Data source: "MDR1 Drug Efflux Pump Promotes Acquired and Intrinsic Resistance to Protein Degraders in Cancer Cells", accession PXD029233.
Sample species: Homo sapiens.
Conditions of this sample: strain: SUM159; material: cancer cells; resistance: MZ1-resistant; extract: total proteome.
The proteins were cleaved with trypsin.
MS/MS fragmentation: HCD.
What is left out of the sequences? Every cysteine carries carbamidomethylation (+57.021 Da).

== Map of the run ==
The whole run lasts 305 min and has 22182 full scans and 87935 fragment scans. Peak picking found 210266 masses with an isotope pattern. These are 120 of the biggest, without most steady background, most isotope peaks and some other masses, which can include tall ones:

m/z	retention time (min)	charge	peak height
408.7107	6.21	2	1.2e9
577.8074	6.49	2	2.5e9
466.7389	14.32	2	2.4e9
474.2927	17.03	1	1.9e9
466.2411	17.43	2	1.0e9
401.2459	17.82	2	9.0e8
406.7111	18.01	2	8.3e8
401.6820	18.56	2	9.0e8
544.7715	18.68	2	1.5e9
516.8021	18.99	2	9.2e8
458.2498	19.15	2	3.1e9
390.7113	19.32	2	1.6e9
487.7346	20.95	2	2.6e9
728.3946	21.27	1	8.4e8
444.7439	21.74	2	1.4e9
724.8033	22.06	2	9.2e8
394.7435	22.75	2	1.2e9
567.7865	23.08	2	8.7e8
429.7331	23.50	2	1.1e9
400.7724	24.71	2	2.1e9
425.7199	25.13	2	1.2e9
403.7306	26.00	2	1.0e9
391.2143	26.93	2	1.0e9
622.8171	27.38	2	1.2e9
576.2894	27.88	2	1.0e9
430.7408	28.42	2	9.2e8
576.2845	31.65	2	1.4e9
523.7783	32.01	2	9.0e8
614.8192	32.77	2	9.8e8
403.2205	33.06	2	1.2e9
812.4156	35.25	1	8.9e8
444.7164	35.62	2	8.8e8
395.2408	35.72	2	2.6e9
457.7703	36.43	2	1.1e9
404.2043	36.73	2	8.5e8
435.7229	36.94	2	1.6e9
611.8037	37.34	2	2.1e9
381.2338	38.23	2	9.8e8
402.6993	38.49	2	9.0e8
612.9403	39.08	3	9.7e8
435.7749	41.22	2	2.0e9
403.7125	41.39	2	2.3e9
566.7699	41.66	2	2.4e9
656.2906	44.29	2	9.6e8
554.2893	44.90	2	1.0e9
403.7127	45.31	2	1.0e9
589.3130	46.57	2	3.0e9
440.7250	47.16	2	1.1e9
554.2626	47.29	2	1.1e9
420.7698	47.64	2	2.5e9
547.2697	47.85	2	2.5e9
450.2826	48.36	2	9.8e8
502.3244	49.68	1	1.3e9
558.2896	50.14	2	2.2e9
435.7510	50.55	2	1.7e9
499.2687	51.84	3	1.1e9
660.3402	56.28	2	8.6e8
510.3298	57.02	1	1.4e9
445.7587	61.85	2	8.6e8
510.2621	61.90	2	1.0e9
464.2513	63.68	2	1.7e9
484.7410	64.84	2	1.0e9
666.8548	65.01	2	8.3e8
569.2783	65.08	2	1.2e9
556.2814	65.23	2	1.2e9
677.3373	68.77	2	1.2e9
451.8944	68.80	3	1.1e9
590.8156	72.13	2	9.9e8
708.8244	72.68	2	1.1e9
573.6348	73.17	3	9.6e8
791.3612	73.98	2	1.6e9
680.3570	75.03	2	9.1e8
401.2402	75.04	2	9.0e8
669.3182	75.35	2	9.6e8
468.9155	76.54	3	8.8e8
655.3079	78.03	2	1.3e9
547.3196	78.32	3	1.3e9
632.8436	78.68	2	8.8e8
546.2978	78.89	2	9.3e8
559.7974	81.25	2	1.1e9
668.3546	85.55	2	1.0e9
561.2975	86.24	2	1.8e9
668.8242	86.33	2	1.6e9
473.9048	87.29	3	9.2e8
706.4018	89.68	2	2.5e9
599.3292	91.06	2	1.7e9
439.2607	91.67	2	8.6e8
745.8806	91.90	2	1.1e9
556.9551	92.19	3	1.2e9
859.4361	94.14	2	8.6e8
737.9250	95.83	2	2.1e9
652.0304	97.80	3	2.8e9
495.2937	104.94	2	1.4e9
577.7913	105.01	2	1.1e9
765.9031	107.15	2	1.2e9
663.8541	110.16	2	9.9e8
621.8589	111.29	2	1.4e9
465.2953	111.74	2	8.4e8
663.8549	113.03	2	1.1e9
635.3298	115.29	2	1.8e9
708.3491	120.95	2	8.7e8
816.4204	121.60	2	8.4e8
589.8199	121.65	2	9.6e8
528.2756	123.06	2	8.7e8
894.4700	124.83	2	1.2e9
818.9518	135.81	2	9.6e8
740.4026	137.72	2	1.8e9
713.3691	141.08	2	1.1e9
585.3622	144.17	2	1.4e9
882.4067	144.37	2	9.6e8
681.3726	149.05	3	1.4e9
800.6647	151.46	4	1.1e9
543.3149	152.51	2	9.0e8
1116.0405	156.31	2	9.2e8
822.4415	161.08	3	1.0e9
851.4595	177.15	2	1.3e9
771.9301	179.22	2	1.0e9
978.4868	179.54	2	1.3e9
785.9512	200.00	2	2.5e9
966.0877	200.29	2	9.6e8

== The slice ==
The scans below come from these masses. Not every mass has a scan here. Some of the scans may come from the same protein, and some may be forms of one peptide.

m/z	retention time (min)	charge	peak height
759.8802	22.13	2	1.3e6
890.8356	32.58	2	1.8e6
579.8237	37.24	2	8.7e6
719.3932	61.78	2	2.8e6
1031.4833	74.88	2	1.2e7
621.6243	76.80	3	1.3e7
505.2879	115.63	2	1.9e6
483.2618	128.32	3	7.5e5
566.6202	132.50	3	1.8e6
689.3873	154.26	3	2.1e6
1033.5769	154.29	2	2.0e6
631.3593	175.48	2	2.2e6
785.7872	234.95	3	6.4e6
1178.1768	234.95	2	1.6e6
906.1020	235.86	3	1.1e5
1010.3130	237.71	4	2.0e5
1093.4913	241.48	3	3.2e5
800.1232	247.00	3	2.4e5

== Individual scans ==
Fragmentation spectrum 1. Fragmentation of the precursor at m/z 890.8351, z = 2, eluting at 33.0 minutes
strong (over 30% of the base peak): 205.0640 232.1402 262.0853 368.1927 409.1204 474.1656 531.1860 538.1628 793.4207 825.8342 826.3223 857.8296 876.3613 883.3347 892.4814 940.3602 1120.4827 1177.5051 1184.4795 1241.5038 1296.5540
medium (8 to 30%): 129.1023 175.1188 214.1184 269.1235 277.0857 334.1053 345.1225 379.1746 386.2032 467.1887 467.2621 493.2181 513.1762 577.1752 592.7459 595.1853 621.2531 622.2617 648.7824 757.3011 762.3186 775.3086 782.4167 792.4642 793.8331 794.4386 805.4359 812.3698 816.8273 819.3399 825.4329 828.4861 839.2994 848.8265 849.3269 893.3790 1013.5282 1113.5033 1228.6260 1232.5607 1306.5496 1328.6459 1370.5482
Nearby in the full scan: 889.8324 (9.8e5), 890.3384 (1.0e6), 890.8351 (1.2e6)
Peak annotations: y1 +R at 175.12, y2 +G at 232.14, y7 at 812.37, b2 +M[Oxidation]G at 205.06, b3 +G at 262.09
Likeliest peptide: M[Oxidation]GGDDVM[Oxidation]ACVHDDNGR, 0.90

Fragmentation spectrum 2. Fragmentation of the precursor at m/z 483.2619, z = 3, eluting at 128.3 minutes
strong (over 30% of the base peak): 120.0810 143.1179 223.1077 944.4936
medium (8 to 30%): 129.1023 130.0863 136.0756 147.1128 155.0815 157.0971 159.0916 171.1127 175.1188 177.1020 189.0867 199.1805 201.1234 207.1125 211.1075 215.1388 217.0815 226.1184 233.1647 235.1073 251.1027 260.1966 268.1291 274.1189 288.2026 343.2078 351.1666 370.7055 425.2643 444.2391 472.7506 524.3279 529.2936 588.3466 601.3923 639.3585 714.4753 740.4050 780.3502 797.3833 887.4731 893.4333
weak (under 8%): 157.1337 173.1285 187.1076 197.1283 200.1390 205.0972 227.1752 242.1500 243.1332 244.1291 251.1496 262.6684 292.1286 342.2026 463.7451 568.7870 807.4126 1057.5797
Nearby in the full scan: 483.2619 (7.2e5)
Peak annotations: y1 +R at 175.12, y2 +I at 288.20, y3 +H at 425.26, y4 +V at 524.33, y4++ at 262.67, y5 +D at 639.36, y6 +T at 740.41, y6++ at 370.71, y7 +F at 887.47, y7++ at 444.24, y8 +G at 944.49, y8++ at 472.75, y9 +L at 1057.58, y9++ at 529.29, b2 +VG at 157.10, b3 +S at 244.13, y8-H2O++ at 463.75, b3-H2O at 226.12, a2 at 129.10, int GSF-H2O at 274.12, int GSF at 292.13, Imm-F at 120.08
Likeliest peptide: VGSFLGFTDVHIR, 0.99

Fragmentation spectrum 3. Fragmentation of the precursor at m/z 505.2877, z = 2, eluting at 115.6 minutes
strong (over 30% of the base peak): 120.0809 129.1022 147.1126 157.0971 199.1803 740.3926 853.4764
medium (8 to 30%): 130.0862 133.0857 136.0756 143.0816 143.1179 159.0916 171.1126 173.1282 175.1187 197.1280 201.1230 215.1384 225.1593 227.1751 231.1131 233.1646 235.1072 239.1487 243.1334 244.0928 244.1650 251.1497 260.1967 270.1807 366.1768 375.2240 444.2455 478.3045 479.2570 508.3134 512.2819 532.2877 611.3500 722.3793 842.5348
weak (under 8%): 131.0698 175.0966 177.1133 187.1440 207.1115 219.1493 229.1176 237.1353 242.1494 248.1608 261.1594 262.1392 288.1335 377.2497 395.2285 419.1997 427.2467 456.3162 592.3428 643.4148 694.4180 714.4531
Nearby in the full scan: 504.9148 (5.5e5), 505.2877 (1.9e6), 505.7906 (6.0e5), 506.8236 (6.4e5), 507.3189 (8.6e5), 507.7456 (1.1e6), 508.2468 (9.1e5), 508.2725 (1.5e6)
Peak annotations: y1 +K at 147.11, y2 +D at 262.14, y3 +I at 375.22, y4 +H at 512.28, y5 +V at 611.35, y6 +E at 740.39, y7 +L at 853.48, y7++ at 427.25, b1 +[Carbamyl]-I at 157.10, b2 +L at 270.18, y1-NH3 at 130.09, y6-H2O at 722.38, a1 at 129.10, int EVH at 366.18, int LEVH at 479.26
Likeliest peptide: [Carbamyl]-ILEVHIDK, 0.90

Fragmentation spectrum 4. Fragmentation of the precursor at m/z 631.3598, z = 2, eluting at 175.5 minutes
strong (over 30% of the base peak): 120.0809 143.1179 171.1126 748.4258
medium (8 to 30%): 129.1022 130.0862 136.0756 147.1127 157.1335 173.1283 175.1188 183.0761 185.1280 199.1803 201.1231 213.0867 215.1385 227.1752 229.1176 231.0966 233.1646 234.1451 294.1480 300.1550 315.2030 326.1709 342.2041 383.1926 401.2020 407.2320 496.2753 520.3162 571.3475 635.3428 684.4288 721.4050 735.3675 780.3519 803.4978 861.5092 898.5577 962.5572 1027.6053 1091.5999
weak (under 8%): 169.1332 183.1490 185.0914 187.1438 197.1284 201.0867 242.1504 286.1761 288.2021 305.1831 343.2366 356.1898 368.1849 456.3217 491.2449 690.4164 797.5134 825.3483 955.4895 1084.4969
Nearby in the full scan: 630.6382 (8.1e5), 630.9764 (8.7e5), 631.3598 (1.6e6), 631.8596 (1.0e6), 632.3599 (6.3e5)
Peak annotations: y1 +K at 147.11, y2 +M[Oxidation] at 294.15, y3 +I at 407.23, y4 +L at 520.32, y5 +D at 635.34, y6 +L at 748.43, y7 +L at 861.51, y8 +T at 962.56, y9 +E at 1091.60, b2 +AV at 171.11, b3 +E at 300.16, b4 +T at 401.20, y1-H2O at 129.10, y1-NH3 at 130.09, y3-CH4SO at 343.24, y5-CH4SO at 571.35, y6-CH4SO at 684.43, y7-CH4SO at 797.51, y8-CH4SO at 898.56, y9-CH4SO at 1027.61, b4-H2O at 383.19, b5-H2O at 496.28, a2 at 143.12, int TL-CO at 187.14, int TL-H2O at 197.13, int LL-CO at 199.18, int VE-CO at 201.12, int ET-H2O at 213.09, int TL at 215.14, int LL at 227.18, int VE at 229.12, int ET at 231.10, int LLD at 342.20
Likeliest peptide: AVETLLDLIM[Oxidation]K, 0.99

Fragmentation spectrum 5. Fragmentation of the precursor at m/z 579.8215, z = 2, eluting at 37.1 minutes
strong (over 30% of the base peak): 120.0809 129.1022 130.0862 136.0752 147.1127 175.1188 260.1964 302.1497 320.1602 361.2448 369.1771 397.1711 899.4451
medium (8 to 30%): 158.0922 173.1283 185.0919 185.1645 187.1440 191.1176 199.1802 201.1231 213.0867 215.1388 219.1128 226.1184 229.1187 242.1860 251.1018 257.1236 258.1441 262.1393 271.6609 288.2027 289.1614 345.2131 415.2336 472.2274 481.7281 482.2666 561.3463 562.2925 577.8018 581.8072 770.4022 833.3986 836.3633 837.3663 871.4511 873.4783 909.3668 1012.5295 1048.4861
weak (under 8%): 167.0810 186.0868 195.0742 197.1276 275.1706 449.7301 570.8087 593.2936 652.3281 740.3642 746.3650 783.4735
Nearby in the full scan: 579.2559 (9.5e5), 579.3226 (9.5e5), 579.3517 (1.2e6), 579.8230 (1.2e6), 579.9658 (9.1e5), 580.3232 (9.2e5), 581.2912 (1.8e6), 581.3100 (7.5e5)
Peak annotations: y1 +K at 147.11, y2 +L at 260.20, b6 at 770.40, b7 +E at 899.45, b8 +L at 1012.53, y1-H2O at 129.10, y1-NH3 at 130.09, y2-H2O at 242.19, a7 at 871.45
Likeliest peptide: LREEIEELK, 0.55

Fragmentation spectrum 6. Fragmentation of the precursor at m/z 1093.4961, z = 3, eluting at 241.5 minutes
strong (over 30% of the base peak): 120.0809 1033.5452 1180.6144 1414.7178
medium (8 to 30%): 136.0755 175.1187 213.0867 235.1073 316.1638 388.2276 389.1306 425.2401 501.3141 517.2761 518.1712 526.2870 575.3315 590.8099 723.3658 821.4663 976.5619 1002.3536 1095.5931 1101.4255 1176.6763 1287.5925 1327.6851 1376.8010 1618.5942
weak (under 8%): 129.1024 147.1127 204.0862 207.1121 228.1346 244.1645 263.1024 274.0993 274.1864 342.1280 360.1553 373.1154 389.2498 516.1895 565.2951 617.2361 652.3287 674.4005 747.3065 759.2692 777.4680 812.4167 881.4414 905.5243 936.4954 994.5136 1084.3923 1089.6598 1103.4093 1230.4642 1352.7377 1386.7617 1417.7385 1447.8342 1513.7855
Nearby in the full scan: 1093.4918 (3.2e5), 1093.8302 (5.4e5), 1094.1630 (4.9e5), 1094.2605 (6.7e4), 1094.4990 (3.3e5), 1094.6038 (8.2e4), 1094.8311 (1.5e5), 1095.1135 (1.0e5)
Peak annotations: y1 +R at 175.12, y3 +TL at 389.25, y4 +W at 575.33, y5 +V at 674.40, y6 +F at 821.47, y7 +D at 936.50, y8 +P at 1033.55, y8++ at 517.28, y9 +F at 1180.61, y9++ at 590.81, y10 +F at 1327.69, y11 +S at 1414.72, y12 +V at 1513.79, b5 at 516.19, b7 +NE at 759.27, b9 +NE at 1002.35, b10 +V at 1101.43, b11 +E at 1230.46, b15 at 1618.59, b10-NH3 at 1084.39, int SF-CO at 207.11, int PD at 213.09, int SF at 235.11, int DF at 263.10, int PDE at 342.13, int FPD at 360.16, int DSAD at 389.13, Imm-F at 120.08
Likeliest peptide: SSPDENENEVEDSADFVSFFPDFVWTLR, 0.90

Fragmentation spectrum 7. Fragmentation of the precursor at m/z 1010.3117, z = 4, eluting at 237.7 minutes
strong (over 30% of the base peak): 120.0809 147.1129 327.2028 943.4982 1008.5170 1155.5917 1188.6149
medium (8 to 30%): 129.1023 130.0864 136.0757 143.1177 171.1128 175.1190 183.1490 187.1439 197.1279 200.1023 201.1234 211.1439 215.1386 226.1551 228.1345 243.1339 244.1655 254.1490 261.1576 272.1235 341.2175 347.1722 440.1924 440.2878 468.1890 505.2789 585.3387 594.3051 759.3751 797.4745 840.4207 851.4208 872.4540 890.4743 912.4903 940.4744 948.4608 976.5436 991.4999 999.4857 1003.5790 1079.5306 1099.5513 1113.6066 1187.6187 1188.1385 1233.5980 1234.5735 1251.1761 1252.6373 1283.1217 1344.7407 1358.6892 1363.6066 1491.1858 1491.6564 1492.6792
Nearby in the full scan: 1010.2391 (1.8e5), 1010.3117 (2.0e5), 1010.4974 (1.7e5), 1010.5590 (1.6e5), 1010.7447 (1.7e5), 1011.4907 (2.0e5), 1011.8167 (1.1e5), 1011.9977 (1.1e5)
Peak annotations: y1 +K at 147.11, y8 at 890.47, y9 +L at 1003.58, y21++ at 1188.14, b3 +VLN at 327.20, b4 +L at 440.29, y1-H2O at 129.10, y1-NH3 at 130.09, y10-H2O at 1113.61, Imm-F at 120.08
Likeliest peptide: VLNLPPENLITSISAVPISQKEEVADFQLSVDSLLEK with an M+2 precursor, 0.30; alternatively VLNLPPENLITSISAVPISQ[Deamidated]KEEVADFQLSVDSLLEK with an M+1 precursor, 0.15; alternatively VLNLPPENLITSISAVPISQKEEVADFQ[Deamidated]LSVDSLLEK with an M+1 precursor, 0.10
The 1 Da shift has two readings: isotope or deamidation.

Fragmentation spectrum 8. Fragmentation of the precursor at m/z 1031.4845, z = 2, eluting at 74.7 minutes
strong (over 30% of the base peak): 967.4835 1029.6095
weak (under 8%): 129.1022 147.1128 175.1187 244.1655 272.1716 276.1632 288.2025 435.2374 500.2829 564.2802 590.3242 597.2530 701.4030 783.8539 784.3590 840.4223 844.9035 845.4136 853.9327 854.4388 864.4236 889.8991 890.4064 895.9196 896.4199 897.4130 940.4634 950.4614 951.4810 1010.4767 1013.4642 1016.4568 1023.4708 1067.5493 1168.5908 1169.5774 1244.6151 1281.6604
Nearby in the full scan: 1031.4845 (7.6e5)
Peak annotations: y1 +R at 175.12, y2 +T at 276.16, y5 +NTV at 590.32, y7 +SY at 840.42, y9 +VQ at 1067.55, y10 +T at 1168.59, y11 +L at 1281.66, y8-H2O at 950.46
Likeliest peptide: SSQSEDM[Oxidation]LTVQSYNTVTR, 0.90

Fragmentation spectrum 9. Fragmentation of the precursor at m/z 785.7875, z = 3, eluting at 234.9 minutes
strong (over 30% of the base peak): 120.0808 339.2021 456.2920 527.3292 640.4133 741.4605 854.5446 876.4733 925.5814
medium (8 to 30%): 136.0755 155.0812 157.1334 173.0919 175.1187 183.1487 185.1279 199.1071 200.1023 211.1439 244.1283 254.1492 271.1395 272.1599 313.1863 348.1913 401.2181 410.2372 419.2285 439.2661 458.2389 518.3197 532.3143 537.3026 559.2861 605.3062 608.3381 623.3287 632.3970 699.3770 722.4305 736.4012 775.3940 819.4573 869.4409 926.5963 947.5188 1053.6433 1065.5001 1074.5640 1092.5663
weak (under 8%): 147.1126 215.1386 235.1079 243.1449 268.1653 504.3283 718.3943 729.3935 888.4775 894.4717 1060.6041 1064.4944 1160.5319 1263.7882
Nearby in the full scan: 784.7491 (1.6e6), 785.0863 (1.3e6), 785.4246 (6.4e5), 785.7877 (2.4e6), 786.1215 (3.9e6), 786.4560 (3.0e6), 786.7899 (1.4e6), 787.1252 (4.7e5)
Peak annotations: y1 +R at 175.12, y4 +PAI at 456.29, y5 +A at 527.33, y6 +L at 640.41, y7 +T at 741.46, y8 +L at 854.54, y9 +A at 925.58, y10 +Q at 1053.64, y12++ +PI at 632.40, b2 +AL at 185.13, b3 +S at 272.16, b4 +F at 419.23, b5 +L at 532.31, b7 +GF at 736.40, b9 +SA at 894.47, b11 +PT at 1092.57, y4-NH3 at 439.27, y10-H2O++ at 518.32, y14-H2O++ at 722.43, b3-H2O at 254.15, b4-H2O at 401.22, b7-H2O at 718.39, b11-H2O at 1074.56, a2 at 157.13, int PI-CO at 183.15, int PT at 199.11, int PI at 211.14, int LT at 215.14, int SF at 235.11, int IQA at 313.19, int PIQ at 339.20, int LSF at 348.19, int PIQA at 410.24, int PTPIQ at 537.30, int PTPIQA at 608.34, Imm-F at 120.08
Likeliest peptide: ALSFLGFSAPTPIQALTLAPAIR, 0.99
Apparently also in the isolation window: AGAAPYVQAFDSLLAGPVAEYLK [z=3] - y1 at 147.11, b3 at 200.10, b4 at 271.14, y7 at 819.46, y9 at 947.52, y10 at 1060.60

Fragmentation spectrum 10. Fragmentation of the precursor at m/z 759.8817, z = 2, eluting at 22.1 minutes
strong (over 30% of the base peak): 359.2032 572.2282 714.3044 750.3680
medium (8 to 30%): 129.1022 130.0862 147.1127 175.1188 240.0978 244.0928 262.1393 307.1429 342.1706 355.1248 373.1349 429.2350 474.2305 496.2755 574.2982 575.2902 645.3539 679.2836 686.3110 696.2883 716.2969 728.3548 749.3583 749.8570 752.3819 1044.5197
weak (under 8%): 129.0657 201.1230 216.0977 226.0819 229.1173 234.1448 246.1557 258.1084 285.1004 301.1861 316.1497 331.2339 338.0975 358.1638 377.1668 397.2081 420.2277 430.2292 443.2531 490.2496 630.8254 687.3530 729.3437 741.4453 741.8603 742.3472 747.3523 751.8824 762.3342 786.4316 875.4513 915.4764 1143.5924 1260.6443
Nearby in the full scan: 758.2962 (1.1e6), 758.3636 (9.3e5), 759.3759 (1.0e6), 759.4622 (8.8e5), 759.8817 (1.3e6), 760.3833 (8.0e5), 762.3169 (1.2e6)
Peak annotations: y1 +K at 147.11, y2 +D at 262.14, y3 +D at 377.17, y4 +L at 490.25, y6 +QE at 747.35, y7 +K at 875.45, y11 at 1260.64, y11++ at 630.83, b2 +EQ at 258.11, y1-H2O at 129.10, y1-NH3 at 130.09, y6-H2O at 729.34, b2-H2O at 240.10, parent-H2O++ at 750.37
Likeliest peptide: EQTGNLKQELDDK with an M+1 precursor, 0.99

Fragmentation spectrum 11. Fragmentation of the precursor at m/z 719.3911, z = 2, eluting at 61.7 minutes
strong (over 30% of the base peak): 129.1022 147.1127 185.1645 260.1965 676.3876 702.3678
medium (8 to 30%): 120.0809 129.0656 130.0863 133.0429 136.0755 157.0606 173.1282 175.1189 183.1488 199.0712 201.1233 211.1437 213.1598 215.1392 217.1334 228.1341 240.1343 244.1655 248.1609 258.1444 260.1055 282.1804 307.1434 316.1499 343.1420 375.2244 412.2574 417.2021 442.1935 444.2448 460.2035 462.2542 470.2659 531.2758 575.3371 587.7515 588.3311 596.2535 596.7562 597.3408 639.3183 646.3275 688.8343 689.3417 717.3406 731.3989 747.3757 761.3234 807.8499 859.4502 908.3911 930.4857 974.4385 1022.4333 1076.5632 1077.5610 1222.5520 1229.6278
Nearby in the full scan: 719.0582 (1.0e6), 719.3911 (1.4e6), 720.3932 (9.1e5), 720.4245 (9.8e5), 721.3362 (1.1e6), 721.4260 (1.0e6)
Peak annotations: no assignments
Likeliest peptide: no confident match

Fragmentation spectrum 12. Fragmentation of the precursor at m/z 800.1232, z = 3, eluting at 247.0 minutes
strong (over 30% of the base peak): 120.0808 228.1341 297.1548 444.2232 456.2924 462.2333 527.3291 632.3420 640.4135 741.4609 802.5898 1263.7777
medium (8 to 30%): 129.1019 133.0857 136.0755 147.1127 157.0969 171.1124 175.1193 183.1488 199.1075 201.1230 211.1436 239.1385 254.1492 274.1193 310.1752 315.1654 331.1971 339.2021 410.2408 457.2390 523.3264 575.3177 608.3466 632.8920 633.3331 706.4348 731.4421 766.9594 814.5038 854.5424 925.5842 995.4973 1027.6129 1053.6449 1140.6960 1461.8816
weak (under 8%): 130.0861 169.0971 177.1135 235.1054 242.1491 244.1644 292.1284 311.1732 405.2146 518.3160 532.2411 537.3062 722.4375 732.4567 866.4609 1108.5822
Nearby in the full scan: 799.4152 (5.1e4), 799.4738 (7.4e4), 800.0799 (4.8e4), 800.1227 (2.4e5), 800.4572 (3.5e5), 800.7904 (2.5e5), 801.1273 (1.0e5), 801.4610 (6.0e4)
Against scan 9, the neutral mass is about 43.01 Da heavier. Recurring here: scan 9's y1, y4, y5, y6, y7, y8, y9 and y10. Moved by the same mass: that scan's b2 to 228.13, b3 to 315.17, b4 to 462.23, b5 to 575.32.
Peak annotations: y1 +R at 175.12, y4 +PAI at 456.29, y5 +A at 527.33, y6 +L at 640.41, y7 +T at 741.46, y8 +L at 854.54, y9 +A at 925.58, y10 +Q at 1053.64, y12 +PI at 1263.78, y14 +PT at 1461.88, y14++ at 731.44, y15++ +A at 766.96, b2 +[Carbamyl]-AL at 228.13, b3 +S at 315.17, b4 +F at 462.23, b5 +L at 575.32, b6 +G at 632.34, y10-H2O++ at 518.32, y14-H2O++ at 722.44, b3-H2O at 297.15, b4-H2O at 444.22, int AP at 169.10, int LG at 171.11, int PI-CO at 183.15, int PT at 199.11, int LS at 201.12, int PI at 211.14, int SF at 235.11, int IQ at 242.15, int GFS-H2O at 274.12, int GFS at 292.13, int PIQ at 339.20, int SFLG at 405.21, int PIQA at 410.24, int PIQAL at 523.33, int PTPIQ at 537.31, Imm-F at 120.08
Likeliest peptide: [Carbamyl]-ALSFLGFSAPTPIQALTLAPAIR, 0.90

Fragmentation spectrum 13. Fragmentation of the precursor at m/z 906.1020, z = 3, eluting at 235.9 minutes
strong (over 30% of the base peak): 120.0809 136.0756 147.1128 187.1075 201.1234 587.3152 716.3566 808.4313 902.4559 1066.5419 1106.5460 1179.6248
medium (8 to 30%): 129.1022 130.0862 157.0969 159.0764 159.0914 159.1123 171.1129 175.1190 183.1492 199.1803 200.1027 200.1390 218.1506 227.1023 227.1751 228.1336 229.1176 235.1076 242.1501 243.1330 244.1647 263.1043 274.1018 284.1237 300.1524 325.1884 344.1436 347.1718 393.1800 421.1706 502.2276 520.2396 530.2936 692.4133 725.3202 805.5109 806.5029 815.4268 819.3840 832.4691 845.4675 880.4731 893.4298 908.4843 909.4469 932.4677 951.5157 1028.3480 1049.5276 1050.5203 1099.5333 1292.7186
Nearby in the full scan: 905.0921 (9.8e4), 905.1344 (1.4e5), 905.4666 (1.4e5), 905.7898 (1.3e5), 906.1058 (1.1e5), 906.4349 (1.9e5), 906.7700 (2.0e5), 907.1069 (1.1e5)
Peak annotations: y1 +K at 147.11, y8 at 880.47, y9 +A at 951.52, y10 +D at 1066.54, y11 +L at 1179.62, y12 +L at 1292.72, b2 +DL at 229.12, b3 +D at 344.14, y1-H2O at 129.10, y1-NH3 at 130.09, y10-NH3 at 1049.53, a2 at 201.12, int PEG at 284.12, Imm-F at 120.08
Likeliest peptide: DLDFM[Oxidation]QDM[Oxidation]PEGLLLDADTFSALVK, 0.90

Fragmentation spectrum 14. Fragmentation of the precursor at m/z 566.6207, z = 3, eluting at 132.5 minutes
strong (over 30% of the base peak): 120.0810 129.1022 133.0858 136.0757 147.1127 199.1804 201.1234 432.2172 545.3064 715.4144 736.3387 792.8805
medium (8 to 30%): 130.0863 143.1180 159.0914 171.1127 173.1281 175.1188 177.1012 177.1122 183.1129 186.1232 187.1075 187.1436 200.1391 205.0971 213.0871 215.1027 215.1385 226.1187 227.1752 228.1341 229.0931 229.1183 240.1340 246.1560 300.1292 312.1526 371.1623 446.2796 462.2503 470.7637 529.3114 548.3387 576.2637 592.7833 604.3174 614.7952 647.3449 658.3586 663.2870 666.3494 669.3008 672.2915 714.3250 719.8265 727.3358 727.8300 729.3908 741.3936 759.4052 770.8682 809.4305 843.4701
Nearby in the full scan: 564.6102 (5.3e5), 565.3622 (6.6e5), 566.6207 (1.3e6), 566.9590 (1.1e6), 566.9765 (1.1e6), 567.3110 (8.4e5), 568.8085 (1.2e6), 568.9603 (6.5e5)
Peak annotations: y1 +R at 175.12, y10++ at 614.80, b3 +QGN at 300.13, b4 +A at 371.16, b8 at 741.39, b7-H2O at 666.35, Imm-Y at 136.08
Likeliest peptide: QGNAVTLGDYYQGRR, 0.50; alternatively LIKNNASTDYDLSDK with an M+1 precursor, 0.05
Another sequence also explains some of the peaks.

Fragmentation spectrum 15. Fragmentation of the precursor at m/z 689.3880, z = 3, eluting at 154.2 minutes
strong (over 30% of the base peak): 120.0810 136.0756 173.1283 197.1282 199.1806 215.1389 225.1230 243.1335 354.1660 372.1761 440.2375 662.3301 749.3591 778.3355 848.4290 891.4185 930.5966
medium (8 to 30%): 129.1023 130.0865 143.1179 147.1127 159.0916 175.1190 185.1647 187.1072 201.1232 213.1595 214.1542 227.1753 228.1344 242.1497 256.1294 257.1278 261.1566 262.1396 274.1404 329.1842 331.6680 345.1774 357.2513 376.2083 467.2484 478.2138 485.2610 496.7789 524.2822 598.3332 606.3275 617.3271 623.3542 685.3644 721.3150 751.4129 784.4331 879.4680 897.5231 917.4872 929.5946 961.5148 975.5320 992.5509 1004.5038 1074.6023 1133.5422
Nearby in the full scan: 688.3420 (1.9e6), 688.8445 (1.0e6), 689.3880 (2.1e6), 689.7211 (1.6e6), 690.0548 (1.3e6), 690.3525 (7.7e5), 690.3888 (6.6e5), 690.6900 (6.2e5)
Peak annotations: y1 +R at 175.12, y6 at 662.33, y6++ at 331.67, y7 +S at 749.36, y8 +V at 848.43, y9 +L at 961.51, y10 +I at 1074.60, b2 +QL at 242.15, b5 +GPQ at 524.28, b6 +V at 623.35, b7 +Q at 751.41, b8 +Q at 879.47, b9 +I at 992.55, y6-CH4SO at 598.33, y7-CH4SO at 685.36, y8-CH4SO at 784.43, b2-NH3 at 225.12, b6-NH3 at 606.33, b9-NH3 at 975.53, a2 at 214.15
Likeliest peptide: QLGPQVQQIILVSPM[Oxidation]GVSR, 0.99

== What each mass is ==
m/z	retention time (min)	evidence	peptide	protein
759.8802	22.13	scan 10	EQTGNLKQELDDK with an M+1 precursor	DDX24
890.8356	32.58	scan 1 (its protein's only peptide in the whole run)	M[Oxidation]GGDDVM[Oxidation]ACVHDDNGR	FRRS1L (rests on one peptide)
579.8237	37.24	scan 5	LREEIEELK (uncertain)	USO1, if the peptide is right
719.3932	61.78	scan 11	no label	-
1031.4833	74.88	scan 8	SSQSEDM[Oxidation]LTVQSYNTVTR	KLHL42
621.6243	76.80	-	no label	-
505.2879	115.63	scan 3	[Carbamyl]-ILEVHIDK	DNAJA1
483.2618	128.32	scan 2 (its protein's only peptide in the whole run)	VGSFLGFTDVHIR	RIC1 (rests on one peptide)
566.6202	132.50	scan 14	QGNAVTLGDYYQGRR (uncertain)	LSR, if the peptide is right
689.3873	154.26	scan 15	QLGPQVQQIILVSPM[Oxidation]GVSR	USO1
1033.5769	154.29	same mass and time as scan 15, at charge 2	QLGPQVQQIILVSPM[Oxidation]GVSR	USO1
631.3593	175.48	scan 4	AVETLLDLIM[Oxidation]K	RAB27B
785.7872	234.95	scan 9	ALSFLGFSAPTPIQALTLAPAIR	DDX24
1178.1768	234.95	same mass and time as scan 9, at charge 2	ALSFLGFSAPTPIQALTLAPAIR	DDX24
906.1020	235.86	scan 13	DLDFM[Oxidation]QDM[Oxidation]PEGLLLDADTFSALVK	PIP5K1C
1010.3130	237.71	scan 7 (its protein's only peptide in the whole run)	VLNLPPENLITSISAVPISQKEEVADFQLSVDSLLEK with an M+2 precursor (only a guess)	RARS2, if the peptide is right (rests on one peptide)
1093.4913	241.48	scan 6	SSPDENENEVEDSADFVSFFPDFVWTLR	GBP1
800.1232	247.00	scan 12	[Carbamyl]-ALSFLGFSAPTPIQALTLAPAIR	DDX24

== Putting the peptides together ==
- Scans 9, 10 and 12: 2 peptides of ATP-dependent RNA helicase DDX24 (DDX24, Q9GZR7). These scans cover residues 206-228 and 364-376 of its 859 residues.